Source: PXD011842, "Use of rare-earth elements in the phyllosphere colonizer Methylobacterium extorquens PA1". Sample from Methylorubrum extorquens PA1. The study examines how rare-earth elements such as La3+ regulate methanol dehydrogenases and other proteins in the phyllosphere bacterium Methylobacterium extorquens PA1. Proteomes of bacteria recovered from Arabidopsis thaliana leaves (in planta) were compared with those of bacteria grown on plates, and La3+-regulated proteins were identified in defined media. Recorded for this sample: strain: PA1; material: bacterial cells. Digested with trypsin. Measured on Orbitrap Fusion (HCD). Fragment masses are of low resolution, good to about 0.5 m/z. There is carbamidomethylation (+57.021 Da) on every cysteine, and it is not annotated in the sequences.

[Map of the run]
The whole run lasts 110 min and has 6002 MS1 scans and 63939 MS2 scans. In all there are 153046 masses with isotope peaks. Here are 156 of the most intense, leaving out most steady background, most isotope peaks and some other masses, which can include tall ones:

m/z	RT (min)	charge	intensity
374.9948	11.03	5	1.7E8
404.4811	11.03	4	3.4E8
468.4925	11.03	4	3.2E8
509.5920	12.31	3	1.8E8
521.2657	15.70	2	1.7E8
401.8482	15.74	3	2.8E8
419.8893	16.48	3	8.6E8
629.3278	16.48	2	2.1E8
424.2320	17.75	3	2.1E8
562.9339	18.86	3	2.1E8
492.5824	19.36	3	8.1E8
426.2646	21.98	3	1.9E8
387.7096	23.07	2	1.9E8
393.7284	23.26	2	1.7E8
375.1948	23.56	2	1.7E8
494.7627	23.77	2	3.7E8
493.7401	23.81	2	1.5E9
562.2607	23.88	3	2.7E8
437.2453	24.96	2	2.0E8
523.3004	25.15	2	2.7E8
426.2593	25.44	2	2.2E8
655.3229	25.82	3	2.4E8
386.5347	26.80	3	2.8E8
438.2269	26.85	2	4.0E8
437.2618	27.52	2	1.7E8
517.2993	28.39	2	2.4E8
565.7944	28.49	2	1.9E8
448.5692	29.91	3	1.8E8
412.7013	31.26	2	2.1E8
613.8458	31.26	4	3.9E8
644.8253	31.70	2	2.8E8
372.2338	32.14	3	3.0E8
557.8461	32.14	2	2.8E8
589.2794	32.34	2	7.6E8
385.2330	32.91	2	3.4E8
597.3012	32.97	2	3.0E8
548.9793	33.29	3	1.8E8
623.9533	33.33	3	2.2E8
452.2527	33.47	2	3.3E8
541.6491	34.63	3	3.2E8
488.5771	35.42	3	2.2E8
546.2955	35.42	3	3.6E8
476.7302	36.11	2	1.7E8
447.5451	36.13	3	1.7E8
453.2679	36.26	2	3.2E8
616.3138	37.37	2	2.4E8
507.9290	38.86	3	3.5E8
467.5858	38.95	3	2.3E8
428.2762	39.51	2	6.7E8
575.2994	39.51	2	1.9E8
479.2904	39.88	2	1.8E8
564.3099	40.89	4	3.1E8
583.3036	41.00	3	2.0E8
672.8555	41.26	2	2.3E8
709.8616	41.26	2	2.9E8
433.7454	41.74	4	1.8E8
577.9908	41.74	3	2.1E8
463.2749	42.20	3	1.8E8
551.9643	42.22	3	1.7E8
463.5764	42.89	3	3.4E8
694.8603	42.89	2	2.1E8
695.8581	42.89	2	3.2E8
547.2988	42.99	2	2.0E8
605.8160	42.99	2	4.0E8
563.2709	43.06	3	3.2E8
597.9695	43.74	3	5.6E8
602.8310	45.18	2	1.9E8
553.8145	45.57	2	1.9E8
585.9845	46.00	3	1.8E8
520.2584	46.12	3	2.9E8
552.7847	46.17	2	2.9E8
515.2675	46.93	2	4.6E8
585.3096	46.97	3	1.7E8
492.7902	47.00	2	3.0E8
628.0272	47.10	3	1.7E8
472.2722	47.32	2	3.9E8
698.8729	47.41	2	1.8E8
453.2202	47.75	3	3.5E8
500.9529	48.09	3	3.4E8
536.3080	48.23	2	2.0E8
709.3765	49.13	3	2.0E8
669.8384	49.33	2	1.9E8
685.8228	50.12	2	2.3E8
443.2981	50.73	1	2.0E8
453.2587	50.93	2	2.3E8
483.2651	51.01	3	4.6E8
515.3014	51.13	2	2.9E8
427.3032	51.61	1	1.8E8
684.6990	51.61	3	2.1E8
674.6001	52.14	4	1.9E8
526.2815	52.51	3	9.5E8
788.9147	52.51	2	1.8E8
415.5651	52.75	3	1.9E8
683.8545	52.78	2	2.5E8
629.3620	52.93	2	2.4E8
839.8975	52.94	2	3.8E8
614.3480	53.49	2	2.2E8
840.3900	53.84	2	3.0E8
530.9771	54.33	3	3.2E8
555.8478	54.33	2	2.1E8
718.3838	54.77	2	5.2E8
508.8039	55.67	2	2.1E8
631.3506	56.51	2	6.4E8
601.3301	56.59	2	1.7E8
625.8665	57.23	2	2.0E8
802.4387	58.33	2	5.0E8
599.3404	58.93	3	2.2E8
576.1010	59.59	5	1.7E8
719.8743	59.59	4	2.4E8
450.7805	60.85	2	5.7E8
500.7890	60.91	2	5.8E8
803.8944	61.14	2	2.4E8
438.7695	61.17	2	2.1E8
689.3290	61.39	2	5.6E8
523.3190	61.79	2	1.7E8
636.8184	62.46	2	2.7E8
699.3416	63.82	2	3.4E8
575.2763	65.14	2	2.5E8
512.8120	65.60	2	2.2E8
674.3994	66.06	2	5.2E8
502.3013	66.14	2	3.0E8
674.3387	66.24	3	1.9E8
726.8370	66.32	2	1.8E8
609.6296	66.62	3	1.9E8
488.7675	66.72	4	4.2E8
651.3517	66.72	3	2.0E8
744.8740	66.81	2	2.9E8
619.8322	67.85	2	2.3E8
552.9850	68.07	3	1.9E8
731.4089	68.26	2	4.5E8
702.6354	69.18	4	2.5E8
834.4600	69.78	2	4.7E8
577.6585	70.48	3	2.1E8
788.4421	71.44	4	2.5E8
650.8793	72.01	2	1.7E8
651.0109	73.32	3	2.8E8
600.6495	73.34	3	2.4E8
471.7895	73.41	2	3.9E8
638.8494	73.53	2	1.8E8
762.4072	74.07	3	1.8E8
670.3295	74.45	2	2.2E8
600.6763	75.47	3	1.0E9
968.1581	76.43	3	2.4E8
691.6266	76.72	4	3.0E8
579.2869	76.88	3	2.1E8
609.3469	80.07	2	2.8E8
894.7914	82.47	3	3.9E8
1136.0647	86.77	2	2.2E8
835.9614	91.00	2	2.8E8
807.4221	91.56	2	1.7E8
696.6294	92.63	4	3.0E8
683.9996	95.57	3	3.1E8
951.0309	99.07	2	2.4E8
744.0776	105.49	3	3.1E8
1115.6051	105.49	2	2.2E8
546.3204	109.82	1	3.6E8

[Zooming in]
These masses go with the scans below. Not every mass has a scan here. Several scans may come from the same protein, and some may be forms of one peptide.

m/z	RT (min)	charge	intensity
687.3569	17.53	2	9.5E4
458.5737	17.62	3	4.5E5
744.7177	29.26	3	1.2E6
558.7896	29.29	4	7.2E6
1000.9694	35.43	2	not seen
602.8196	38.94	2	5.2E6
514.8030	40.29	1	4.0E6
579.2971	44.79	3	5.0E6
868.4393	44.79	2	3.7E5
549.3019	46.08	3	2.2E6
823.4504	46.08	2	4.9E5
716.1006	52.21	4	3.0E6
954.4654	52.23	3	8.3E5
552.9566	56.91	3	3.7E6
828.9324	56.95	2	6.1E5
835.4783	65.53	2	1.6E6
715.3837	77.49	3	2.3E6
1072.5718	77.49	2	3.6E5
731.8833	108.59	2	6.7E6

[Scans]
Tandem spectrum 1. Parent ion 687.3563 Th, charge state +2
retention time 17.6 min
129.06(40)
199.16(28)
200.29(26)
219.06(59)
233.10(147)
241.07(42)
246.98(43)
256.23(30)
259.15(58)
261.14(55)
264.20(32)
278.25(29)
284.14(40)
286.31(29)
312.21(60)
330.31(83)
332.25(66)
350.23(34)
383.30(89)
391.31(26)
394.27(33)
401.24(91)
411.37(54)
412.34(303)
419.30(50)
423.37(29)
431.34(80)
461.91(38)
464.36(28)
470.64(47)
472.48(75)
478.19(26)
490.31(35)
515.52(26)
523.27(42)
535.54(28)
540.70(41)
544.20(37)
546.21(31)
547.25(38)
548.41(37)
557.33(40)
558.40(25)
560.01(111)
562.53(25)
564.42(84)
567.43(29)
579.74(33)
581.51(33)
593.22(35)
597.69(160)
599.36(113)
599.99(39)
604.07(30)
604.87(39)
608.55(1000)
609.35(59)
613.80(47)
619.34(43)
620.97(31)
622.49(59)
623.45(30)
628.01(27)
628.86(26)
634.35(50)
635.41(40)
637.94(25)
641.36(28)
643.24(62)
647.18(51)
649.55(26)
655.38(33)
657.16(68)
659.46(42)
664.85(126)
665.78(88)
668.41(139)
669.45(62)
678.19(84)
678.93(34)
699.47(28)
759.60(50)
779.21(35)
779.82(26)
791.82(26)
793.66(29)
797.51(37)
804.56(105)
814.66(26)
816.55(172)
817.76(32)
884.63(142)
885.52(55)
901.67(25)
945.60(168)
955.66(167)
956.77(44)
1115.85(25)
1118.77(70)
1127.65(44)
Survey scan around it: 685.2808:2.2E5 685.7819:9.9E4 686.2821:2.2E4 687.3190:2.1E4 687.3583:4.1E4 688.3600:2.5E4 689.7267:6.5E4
Proposed sequence: SAPYASEAGKPPAK
Probability correct: 0.99
Protein: DUF1902 domain-containing protein (TK0001_5674, A0A2N9AY57, Methylorubrum extorquens)
Peak annotations:
y4	412.34
y6	597.69
y7	668.41
y8	797.51
y9	884.63
y10	955.66
y11	1118.77
y11++	560.01
y12++	608.55
b3	256.23
b4	419.30
b5	490.31
b4-H2O	401.24
b5-H2O	472.48
b9-H2O	816.55
b10-NH3	945.60
a4	391.31
y7 13C	669.45
y9 13C	885.52
y10 13C	956.77

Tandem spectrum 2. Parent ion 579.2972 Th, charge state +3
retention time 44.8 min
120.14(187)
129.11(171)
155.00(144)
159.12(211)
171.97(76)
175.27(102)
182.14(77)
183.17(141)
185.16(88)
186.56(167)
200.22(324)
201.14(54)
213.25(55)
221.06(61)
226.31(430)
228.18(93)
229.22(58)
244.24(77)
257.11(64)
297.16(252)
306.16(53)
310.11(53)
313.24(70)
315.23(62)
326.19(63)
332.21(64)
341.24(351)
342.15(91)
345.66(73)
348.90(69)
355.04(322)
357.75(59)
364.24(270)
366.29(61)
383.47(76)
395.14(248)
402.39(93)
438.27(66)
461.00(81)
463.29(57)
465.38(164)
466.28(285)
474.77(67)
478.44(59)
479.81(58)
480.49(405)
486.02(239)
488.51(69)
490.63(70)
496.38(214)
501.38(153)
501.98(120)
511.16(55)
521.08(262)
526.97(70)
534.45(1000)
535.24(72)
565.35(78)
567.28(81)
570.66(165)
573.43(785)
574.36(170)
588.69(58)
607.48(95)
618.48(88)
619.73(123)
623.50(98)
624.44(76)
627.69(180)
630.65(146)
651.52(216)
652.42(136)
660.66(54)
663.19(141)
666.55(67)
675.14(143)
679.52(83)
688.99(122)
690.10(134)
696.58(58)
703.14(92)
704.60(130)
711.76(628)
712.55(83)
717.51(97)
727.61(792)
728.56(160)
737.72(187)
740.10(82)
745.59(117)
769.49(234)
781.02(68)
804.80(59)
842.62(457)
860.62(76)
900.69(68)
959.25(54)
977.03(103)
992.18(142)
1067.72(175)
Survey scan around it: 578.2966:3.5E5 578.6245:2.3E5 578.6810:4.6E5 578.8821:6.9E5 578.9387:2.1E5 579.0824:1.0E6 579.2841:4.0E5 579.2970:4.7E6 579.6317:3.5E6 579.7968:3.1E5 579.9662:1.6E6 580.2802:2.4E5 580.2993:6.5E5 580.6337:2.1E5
Proposed sequence: QADPAWPKDPEVVQR
Probability correct: 0.99
Protein: DUF3035 domain-containing protein (KEC54_13090, A0AAX3WLR7, Methylorubrum extorquens)
Peak annotations:
y1	175.27
y3	402.39
y4	501.38
y5	630.65
y6	727.61
y7	842.62
y8++	486.02
y9	1067.72
y9++	534.45
y10++	627.69
y11++	663.19
y12++	711.76
y14++	804.80
b2	200.22
b3	315.23
b13++	717.51
b2-H2O	182.14
b2-NH3	183.17
b3-H2O	297.16
b5-H2O	465.38
b5-NH3	466.28
b9-H2O++	496.38
b11++ or y10-H2O++	618.48
p-H2O+++	573.43
imm W	159.12
y6 13C	728.56

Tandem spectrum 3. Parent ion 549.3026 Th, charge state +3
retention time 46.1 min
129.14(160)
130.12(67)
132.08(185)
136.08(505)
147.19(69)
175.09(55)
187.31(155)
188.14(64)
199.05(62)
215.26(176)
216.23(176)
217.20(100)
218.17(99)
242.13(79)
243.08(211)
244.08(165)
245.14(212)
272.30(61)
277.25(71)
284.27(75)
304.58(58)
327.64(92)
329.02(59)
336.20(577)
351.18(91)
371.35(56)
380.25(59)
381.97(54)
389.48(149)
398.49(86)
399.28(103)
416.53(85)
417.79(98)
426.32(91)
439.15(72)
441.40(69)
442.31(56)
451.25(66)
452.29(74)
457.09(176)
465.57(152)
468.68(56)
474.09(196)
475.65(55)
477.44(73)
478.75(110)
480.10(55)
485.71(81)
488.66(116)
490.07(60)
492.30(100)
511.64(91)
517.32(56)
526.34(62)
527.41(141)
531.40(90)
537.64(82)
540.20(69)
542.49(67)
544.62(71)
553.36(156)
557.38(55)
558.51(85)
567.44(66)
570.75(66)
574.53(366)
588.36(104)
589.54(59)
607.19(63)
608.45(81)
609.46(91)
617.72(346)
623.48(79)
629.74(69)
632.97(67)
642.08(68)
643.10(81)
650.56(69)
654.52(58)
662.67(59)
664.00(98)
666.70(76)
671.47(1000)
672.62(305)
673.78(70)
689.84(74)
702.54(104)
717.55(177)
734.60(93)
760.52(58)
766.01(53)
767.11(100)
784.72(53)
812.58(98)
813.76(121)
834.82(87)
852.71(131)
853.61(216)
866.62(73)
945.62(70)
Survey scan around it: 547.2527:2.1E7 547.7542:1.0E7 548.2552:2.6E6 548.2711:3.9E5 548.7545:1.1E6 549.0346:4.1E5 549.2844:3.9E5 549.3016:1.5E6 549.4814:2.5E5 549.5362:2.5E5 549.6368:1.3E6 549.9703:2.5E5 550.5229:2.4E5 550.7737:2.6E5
Proposed sequence: LEAKLEQYPGQLTR
Probability correct: 0.99
Protein: ATP-dependent protease subunit HslV (hslV, A9W0F2, Methylorubrum extorquens)
Peak annotations:
y1	175.09
y3	389.48
y4	517.32
y5	574.53
y6	671.47
y6++	336.20
y7++	417.79
y12++	702.54
y13++	767.11
b2	243.08
b7	812.58
b8++	488.66
y3-H2O	371.35
a2	215.26
imm Y	136.08
y6 13C	672.62

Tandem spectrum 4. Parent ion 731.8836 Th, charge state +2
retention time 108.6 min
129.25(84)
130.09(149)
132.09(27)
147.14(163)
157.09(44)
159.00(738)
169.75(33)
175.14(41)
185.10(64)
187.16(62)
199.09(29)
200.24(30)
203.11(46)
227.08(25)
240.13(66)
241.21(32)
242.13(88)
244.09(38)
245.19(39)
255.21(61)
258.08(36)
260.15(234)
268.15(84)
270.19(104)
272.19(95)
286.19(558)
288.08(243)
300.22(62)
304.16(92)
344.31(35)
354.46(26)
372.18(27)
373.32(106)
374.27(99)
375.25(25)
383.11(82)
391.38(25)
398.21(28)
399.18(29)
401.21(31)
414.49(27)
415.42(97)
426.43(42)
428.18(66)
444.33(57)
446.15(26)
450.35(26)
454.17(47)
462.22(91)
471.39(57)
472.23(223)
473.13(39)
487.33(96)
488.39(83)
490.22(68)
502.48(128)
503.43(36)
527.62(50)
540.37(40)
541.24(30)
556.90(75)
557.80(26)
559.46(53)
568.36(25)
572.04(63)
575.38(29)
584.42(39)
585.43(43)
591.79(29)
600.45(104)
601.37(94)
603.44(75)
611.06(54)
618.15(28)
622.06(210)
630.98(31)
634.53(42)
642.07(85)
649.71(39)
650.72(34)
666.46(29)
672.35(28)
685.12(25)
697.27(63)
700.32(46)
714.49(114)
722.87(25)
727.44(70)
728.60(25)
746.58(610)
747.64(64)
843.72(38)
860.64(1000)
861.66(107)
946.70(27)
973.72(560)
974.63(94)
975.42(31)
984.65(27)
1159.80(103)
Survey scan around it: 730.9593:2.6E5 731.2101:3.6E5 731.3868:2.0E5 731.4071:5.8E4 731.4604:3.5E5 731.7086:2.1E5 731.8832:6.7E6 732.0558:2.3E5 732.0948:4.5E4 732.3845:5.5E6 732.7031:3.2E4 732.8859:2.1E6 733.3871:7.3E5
Proposed sequence: DSTWLNPFELLK
Probability correct: 0.99
Protein: DUF3035 domain-containing protein (KEC54_13090, A0AAX3WLR7, Methylorubrum extorquens)
Peak annotations:
y1	147.14
y3	373.32
y4	502.48
y6	746.58
y7	860.64
y8	973.72
y8++	487.33
y9	1159.80
b2	203.11
b3	304.16
b4	490.22
b5	603.44
y1-H2O	129.25
y10-H2O++	622.06
b2-H2O	185.10
b3-H2O	286.19
b4-H2O	472.23
b5-H2O	585.43
b6-NH3	700.32
a2	175.14
a5	575.38
b4-H2O 13C	473.13
y4 13C	503.43
y6 13C	747.64
y7 13C	861.66
y8 13C	974.63

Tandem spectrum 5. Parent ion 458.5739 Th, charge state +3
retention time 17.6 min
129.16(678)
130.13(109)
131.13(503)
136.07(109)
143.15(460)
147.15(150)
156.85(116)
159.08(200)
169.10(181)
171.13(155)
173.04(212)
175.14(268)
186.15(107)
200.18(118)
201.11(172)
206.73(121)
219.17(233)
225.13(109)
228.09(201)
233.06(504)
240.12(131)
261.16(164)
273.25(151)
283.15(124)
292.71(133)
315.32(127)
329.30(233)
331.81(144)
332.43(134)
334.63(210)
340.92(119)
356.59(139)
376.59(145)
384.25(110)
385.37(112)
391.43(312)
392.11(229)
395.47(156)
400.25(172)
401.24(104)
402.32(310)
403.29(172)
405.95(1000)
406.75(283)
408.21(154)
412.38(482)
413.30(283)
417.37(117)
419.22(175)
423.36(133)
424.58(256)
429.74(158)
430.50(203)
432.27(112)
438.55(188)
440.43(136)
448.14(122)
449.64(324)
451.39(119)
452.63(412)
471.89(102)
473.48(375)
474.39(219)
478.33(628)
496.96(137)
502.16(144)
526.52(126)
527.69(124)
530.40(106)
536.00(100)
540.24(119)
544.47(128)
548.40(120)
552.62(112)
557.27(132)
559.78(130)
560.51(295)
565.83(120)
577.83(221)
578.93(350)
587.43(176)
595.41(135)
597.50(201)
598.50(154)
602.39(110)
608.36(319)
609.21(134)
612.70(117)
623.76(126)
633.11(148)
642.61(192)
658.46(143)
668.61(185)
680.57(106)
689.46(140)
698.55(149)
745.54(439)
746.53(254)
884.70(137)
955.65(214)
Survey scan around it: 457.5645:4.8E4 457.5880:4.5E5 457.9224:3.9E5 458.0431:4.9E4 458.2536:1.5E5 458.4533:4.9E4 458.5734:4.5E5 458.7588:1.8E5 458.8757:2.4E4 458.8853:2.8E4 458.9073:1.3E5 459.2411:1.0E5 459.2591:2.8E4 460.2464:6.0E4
Same neutral mass as scan 1, in a different charge state and at about the same time. Recurring here: that scan's b4, y4, y6, y10, y11++ and y12++.
Proposed sequence: SAPYASEAGKPPAK
Probability correct: 0.99
Protein: DUF1902 domain-containing protein (TK0001_5674, A0A2N9AY57, Methylorubrum extorquens)
Peak annotations:
y1	147.15
y3	315.32
y4	412.38
y5	540.24
y6	597.50
y10	955.65
y10++	478.33
y11++	559.78
y12++	608.36
y12+++	405.95
b2	159.08
b4	419.22
b11++	530.40
b12++	578.93
y1-H2O	129.16
a2	131.13
a3	228.09
p-H2O+++	452.63
imm Y	136.07

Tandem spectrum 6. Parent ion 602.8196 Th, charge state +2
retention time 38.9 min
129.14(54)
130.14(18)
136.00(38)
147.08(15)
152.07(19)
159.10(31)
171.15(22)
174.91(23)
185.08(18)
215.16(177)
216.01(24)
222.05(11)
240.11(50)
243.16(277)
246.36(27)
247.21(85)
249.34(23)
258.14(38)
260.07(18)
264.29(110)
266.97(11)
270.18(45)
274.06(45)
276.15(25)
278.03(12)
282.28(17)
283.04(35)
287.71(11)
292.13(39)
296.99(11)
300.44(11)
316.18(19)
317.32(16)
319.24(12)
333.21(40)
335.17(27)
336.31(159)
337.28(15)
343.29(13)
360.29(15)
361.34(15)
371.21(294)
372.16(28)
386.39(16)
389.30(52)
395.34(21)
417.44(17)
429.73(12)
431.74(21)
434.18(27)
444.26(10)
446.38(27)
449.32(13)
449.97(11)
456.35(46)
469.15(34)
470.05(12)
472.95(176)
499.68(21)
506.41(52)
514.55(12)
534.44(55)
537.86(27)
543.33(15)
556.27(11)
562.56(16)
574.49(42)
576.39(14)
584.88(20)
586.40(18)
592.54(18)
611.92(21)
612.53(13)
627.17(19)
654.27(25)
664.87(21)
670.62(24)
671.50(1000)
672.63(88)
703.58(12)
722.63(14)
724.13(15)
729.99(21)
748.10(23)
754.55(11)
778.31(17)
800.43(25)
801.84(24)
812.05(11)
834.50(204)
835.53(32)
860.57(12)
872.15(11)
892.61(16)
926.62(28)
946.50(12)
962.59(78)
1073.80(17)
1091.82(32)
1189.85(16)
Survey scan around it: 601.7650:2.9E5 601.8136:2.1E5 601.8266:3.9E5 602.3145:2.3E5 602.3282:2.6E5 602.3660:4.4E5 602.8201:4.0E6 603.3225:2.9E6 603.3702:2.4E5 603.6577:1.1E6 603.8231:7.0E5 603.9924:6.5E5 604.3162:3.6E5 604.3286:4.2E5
Compared with scan 3, the neutral mass is about 441.26 Da lighter. Recurring here: scan 3's b2, y3, y5, y6 and y6++. Moved by the same mass: that scan's b7 to 371.21 (b3 here).
Proposed sequence: LEQYPGQLTR
Probability correct: 0.99
Protein: ATP-dependent protease subunit HslV (hslV, A9W0F2, Methylorubrum extorquens)
Peak annotations:
y2	276.15
y3	389.30
y5	574.49
y6	671.50
y6++	336.31
y7	834.50
y8	962.59
b2	243.16
b3	371.21
b4	534.44
y2-H2O	258.14
y8-H2O++	472.95
a2	215.16
a4	506.41
imm Y	136.00
b3 13C	372.16
y6 13C	672.63
y7 13C	835.53

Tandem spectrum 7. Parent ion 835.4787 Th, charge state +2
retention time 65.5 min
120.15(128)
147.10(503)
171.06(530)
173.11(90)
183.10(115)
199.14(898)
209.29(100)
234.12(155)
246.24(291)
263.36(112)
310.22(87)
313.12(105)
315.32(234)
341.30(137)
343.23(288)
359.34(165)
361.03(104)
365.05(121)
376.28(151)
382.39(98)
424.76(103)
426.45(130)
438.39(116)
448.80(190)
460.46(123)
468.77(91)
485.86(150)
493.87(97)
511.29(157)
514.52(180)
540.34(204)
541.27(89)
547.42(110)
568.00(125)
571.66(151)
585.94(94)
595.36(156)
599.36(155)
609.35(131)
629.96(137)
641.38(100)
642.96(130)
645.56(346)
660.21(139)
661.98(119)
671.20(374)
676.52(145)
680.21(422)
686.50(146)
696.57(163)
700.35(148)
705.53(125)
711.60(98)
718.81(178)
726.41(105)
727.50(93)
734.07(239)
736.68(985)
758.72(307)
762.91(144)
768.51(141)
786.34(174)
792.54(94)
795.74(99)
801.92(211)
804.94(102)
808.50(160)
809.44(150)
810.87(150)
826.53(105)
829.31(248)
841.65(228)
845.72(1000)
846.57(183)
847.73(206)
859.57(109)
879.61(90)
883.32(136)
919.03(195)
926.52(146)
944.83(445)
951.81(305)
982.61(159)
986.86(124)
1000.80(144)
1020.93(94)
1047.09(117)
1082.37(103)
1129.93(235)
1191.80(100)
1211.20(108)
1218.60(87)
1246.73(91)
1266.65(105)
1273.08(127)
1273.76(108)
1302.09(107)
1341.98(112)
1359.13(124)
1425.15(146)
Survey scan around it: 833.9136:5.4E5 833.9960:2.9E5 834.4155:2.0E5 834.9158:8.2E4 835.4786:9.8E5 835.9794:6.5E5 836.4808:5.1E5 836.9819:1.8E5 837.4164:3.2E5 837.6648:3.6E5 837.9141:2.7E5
Proposed sequence: VVIGGDGQVSLGQTIVK
Probability correct: 0.99
Protein: ATP-dependent protease subunit HslV (hslV, A9W0F2, Methylorubrum extorquens)
Peak annotations:
y1	147.10
y2	246.24
y3	359.34
y4	460.46
y6	645.56
y7	758.72
y8	845.72
y9	944.83
y11	1129.93
y14++	680.21
y15++	736.68
y16++	786.34
b2	199.14
b5	426.45
b8	726.41
y14-H2O++	671.20
b9-NH3	808.50
a2	171.06
p-H2O++	826.53
y8 13C	846.57

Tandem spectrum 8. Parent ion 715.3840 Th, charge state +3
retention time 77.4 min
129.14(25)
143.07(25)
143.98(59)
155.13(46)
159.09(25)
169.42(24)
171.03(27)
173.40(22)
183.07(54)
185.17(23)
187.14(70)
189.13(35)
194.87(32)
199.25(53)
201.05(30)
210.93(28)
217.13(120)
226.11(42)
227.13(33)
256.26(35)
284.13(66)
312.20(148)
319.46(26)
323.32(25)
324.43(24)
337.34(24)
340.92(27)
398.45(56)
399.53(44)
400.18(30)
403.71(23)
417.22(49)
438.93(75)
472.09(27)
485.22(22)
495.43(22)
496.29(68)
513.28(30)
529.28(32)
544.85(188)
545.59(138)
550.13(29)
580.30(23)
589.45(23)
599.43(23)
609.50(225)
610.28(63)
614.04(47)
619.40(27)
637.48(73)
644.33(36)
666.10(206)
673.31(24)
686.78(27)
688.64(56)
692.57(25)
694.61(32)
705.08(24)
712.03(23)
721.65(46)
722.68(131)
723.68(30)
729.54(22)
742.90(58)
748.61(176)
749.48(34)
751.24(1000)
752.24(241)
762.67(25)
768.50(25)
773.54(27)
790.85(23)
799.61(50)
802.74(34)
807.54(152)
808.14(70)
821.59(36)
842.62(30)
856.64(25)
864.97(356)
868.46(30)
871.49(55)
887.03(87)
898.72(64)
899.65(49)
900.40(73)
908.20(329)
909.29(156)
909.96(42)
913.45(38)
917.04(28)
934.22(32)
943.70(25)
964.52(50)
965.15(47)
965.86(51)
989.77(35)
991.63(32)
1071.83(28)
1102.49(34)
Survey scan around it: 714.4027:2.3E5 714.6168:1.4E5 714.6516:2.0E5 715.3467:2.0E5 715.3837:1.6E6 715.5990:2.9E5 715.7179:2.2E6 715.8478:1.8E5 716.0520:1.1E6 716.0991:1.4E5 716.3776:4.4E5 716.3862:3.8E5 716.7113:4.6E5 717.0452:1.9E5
Proposed sequence: DTLSNLGLIEPDRPAITYR
Probability correct: 0.99
Protein: DUF3035 domain-containing protein (KEC54_13090, A0AAX3WLR7, Methylorubrum extorquens)
Peak annotations:
y8	991.63
y9++	544.85
y10++	609.50
y11++	666.10
y12++	722.68
y13++	751.24
y14++	807.54
y15++	864.97
y16++	908.20
b2	217.13
b4	417.22
b6	644.33
a2	189.13
b3-H2O or y5++	312.20

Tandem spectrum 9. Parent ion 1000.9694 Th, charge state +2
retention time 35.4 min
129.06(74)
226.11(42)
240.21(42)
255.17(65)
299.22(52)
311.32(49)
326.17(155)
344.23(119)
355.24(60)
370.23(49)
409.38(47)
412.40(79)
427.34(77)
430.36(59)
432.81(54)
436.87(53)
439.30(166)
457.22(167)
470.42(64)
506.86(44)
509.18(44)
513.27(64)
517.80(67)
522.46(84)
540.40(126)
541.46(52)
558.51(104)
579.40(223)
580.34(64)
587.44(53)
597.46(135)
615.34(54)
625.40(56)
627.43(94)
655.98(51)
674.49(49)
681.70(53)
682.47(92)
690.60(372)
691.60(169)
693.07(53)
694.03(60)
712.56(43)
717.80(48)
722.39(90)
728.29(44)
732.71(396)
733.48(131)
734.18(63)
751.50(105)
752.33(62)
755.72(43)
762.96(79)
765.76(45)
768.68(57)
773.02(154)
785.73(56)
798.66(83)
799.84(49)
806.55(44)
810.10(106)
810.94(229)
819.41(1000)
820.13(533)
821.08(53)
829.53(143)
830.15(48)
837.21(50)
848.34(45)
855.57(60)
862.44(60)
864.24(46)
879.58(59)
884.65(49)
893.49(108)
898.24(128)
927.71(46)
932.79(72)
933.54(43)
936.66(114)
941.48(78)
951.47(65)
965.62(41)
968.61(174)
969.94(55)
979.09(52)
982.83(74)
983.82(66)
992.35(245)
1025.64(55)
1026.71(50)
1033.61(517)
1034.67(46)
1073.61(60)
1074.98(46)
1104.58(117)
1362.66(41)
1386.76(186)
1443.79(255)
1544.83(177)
Proposed sequence: AGAGSLTGPANAPGQGDTRDST
Probability correct: 0.99
Protein: DUF3035 domain-containing protein (KEC54_13090, A0AAX3WLR7, Methylorubrum extorquens)
Peak annotations:
y5	579.40
y7	751.50
y9	936.66
y10	1033.61
y11	1104.58
y14	1386.76
y14++	694.03
y15	1443.79
y15++	722.39
y16	1544.83
y16++	773.02
y17++	829.53
y21++	965.62
b2	129.06
b5	344.23
b6	457.22
b7	558.51
b8	615.34
b9	712.56
b12	968.61
b20++	898.24
y8-NH3	862.44
b5-H2O	326.17
b6-H2O	439.30
b7-H2O	540.40
b8-H2O	597.46
b12-NH3	951.47
a8	587.44
p-H2O++	992.35
b7-H2O 13C	541.46
y5 13C	580.34
y7 13C	752.33
y10 13C	1034.67

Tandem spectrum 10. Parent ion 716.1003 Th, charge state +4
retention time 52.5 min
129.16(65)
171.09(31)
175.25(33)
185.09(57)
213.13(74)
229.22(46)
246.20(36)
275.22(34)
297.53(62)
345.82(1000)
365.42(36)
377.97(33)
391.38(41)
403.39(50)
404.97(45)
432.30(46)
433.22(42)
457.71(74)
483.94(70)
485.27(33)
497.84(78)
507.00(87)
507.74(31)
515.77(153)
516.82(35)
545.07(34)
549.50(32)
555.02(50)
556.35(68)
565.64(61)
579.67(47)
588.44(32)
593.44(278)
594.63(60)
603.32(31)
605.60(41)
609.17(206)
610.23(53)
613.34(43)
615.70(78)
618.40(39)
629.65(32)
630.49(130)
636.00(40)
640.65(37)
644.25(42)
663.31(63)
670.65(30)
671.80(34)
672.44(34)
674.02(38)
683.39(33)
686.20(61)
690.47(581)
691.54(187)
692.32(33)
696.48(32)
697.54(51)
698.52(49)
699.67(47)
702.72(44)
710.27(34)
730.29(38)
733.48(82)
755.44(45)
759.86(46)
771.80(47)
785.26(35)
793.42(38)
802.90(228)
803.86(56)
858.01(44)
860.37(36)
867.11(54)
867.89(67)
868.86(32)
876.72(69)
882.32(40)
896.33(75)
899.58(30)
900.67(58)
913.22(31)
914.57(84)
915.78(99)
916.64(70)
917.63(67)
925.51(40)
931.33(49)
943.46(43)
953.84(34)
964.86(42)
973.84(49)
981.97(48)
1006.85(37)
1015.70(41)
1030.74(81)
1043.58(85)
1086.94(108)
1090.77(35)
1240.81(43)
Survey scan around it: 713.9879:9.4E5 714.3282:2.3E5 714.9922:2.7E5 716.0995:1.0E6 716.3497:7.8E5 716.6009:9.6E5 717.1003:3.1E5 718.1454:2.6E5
Proposed sequence: GTTDKTEPSLVEPDRDTLTDPPTGYR
Probability correct: 0.90
Protein: DUF3035 domain-containing protein (KEC54_13090, A0AAX3WLR7, Methylorubrum extorquens)
Peak annotations:
y1	175.25
y5	593.44
y6	690.47
y6++	345.82
y15++	867.11
b7	733.48
b10	1030.74
b10++	515.77
b20++	1086.94
b9-H2O	899.58
b10-H2O++	507.00
y5 13C	594.63
y6 13C	691.54

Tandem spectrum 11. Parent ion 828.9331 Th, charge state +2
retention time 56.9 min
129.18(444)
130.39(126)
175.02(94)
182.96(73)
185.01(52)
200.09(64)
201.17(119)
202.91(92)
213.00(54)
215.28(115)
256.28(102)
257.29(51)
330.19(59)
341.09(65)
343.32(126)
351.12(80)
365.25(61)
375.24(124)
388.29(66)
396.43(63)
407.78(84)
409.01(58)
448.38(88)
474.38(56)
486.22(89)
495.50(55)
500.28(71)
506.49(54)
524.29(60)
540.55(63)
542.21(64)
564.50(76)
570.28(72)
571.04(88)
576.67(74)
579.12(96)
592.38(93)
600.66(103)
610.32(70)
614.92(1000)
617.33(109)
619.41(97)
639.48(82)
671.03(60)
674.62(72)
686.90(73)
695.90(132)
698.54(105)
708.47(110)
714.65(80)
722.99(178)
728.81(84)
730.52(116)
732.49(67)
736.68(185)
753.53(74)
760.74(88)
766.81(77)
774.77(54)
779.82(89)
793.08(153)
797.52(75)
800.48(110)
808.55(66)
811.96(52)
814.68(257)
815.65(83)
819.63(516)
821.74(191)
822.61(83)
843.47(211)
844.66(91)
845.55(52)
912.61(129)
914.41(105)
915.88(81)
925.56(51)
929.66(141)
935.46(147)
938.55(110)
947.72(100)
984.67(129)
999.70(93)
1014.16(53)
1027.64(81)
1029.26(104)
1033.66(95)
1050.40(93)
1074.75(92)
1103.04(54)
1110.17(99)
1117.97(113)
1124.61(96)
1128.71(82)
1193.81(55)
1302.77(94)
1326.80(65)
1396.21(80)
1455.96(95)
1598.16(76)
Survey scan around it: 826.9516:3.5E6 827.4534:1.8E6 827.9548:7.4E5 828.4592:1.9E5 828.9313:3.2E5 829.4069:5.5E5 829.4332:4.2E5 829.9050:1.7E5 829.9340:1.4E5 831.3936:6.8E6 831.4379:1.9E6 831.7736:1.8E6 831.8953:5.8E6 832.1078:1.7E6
Proposed sequence: ALEDGELDAEAIVRR
Probability correct: 0.95
Protein: ATP-dependent protease subunit HslV (hslV, A9W0F2, Methylorubrum extorquens)
Peak annotations:
y1	175.02
y7	814.68
y7++	407.78
y8	929.66
y11++	614.92
b5	486.22
b8	843.47
b9	914.41
y7-NH3	797.52
y8-NH3	912.61
p-H2O++	819.63
y7 13C	815.65
b8 13C	844.66

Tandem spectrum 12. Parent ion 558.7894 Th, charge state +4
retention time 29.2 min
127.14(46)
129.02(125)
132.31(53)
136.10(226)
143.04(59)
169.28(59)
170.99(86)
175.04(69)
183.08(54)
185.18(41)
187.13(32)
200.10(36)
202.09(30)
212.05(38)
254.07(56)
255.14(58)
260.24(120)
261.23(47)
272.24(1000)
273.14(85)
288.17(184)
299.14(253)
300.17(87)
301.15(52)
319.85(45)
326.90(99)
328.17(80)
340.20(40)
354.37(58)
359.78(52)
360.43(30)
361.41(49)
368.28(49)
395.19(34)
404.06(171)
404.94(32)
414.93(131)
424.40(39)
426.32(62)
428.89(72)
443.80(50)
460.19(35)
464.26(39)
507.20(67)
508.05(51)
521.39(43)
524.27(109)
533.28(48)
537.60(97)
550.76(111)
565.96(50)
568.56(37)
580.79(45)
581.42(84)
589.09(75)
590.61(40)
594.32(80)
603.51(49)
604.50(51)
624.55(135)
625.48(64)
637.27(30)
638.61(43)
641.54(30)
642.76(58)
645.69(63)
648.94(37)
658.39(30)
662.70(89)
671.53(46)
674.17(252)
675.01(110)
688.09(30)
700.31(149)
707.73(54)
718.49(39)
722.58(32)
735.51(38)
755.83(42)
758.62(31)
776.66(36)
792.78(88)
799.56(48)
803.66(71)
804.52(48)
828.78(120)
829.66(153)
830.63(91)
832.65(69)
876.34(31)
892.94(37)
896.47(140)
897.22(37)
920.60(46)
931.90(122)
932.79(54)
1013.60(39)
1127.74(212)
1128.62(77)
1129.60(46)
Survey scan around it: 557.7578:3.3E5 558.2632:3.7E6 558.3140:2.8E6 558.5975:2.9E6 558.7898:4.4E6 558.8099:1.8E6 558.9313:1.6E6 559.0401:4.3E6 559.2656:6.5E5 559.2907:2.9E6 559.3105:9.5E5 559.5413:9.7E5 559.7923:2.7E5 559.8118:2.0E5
Proposed sequence: VAKPQGGPVGGPISDREEADPR
Probability correct: 0.99
Protein: DUF3035 domain-containing protein (KEC54_13090, A0AAX3WLR7, Methylorubrum extorquens)
Peak annotations:
y1	175.04
y2	272.24
y13++	700.31
b2	170.99
b3	299.14
b5	524.27
b6	581.42
b8	735.51
a2	143.04

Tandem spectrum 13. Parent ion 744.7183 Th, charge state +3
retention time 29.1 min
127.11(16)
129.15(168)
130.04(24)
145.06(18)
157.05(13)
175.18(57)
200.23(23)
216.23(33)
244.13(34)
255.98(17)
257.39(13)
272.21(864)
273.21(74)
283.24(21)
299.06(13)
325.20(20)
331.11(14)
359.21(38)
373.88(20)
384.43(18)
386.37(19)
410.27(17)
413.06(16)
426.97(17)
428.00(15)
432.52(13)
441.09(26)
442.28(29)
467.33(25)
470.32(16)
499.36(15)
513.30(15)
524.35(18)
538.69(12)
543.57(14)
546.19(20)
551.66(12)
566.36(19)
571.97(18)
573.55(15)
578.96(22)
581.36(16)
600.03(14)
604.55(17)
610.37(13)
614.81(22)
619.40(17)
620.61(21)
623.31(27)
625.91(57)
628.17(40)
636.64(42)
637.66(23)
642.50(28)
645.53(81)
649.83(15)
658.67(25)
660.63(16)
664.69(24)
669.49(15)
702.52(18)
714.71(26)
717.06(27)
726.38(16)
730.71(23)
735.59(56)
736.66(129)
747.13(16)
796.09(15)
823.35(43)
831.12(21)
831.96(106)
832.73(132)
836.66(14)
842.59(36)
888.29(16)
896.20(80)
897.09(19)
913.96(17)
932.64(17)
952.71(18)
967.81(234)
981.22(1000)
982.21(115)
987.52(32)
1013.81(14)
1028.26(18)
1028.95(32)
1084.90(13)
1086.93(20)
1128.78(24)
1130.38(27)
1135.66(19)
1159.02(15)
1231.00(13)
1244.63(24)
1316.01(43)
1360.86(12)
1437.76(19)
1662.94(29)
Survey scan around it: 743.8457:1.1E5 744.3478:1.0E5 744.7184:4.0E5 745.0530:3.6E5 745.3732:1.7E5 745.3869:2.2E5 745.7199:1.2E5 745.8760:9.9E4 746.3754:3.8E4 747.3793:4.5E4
Same neutral mass as scan 12, at another charge and at about the same time. The peaks in common include that scan's b8, y1 and y2.
Proposed sequence: VAKPQGGPVGGPISDREEADPR
Probability correct: 0.99
Protein: DUF3035 domain-containing protein (KEC54_13090, A0AAX3WLR7, Methylorubrum extorquens)
Peak annotations:
y1	175.18
y2	272.21
y8	987.52
y19++	967.81
y19+++	645.53
b8	735.59
b14++	623.31
b17++	823.35
b20++	981.22

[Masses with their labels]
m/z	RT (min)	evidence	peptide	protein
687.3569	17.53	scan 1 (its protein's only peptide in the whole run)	SAPYASEAGKPPAK	DUF1902 domain-containing protein (A0A2N9AY57) (rests on one peptide)
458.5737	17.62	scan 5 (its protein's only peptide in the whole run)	SAPYASEAGKPPAK	DUF1902 domain-containing protein (A0A2N9AY57) (rests on one peptide)
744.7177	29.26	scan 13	VAKPQGGPVGGPISDREEADPR	DUF3035 domain-containing protein (A0AAX3WLR7)
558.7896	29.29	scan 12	VAKPQGGPVGGPISDREEADPR	DUF3035 domain-containing protein (A0AAX3WLR7)
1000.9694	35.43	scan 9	AGAGSLTGPANAPGQGDTRDST	DUF3035 domain-containing protein (A0AAX3WLR7)
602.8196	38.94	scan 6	LEQYPGQLTR	hslV
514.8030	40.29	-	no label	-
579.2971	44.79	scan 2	QADPAWPKDPEVVQR	DUF3035 domain-containing protein (A0AAX3WLR7)
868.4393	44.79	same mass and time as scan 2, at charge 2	QADPAWPKDPEVVQR	DUF3035 domain-containing protein (A0AAX3WLR7)
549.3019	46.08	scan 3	LEAKLEQYPGQLTR	hslV
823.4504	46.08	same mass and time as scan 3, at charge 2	LEAKLEQYPGQLTR	hslV
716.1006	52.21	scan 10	GTTDKTEPSLVEPDRDTLTDPPTGYR	DUF3035 domain-containing protein (A0AAX3WLR7)
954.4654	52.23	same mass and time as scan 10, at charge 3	GTTDKTEPSLVEPDRDTLTDPPTGYR	DUF3035 domain-containing protein (A0AAX3WLR7)
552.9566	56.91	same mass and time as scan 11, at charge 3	ALEDGELDAEAIVRR	hslV
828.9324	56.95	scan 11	ALEDGELDAEAIVRR	hslV
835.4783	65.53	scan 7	VVIGGDGQVSLGQTIVK	hslV
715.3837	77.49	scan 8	DTLSNLGLIEPDRPAITYR	DUF3035 domain-containing protein (A0AAX3WLR7)
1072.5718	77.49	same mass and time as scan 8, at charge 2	DTLSNLGLIEPDRPAITYR	DUF3035 domain-containing protein (A0AAX3WLR7)
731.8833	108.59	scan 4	DSTWLNPFELLK	DUF3035 domain-containing protein (A0AAX3WLR7)

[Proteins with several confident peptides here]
- Scans 2, 4, 8, 9, 10, 12 and 13: 6 peptides of DUF3035 domain-containing protein (KEC54_13090, A0AAX3WLR7, Methylorubrum extorquens). These scans cover residues 45-63, 91-105, 142-198 and 204-225 of its 234 residues.
- Scans 3, 6, 7 and 11: 4 peptides of ATP-dependent protease subunit HslV (hslV, A9W0F2, Methylorubrum extorquens). These scans cover residues 25-41, 73-86 and 148-162 of its 186 residues.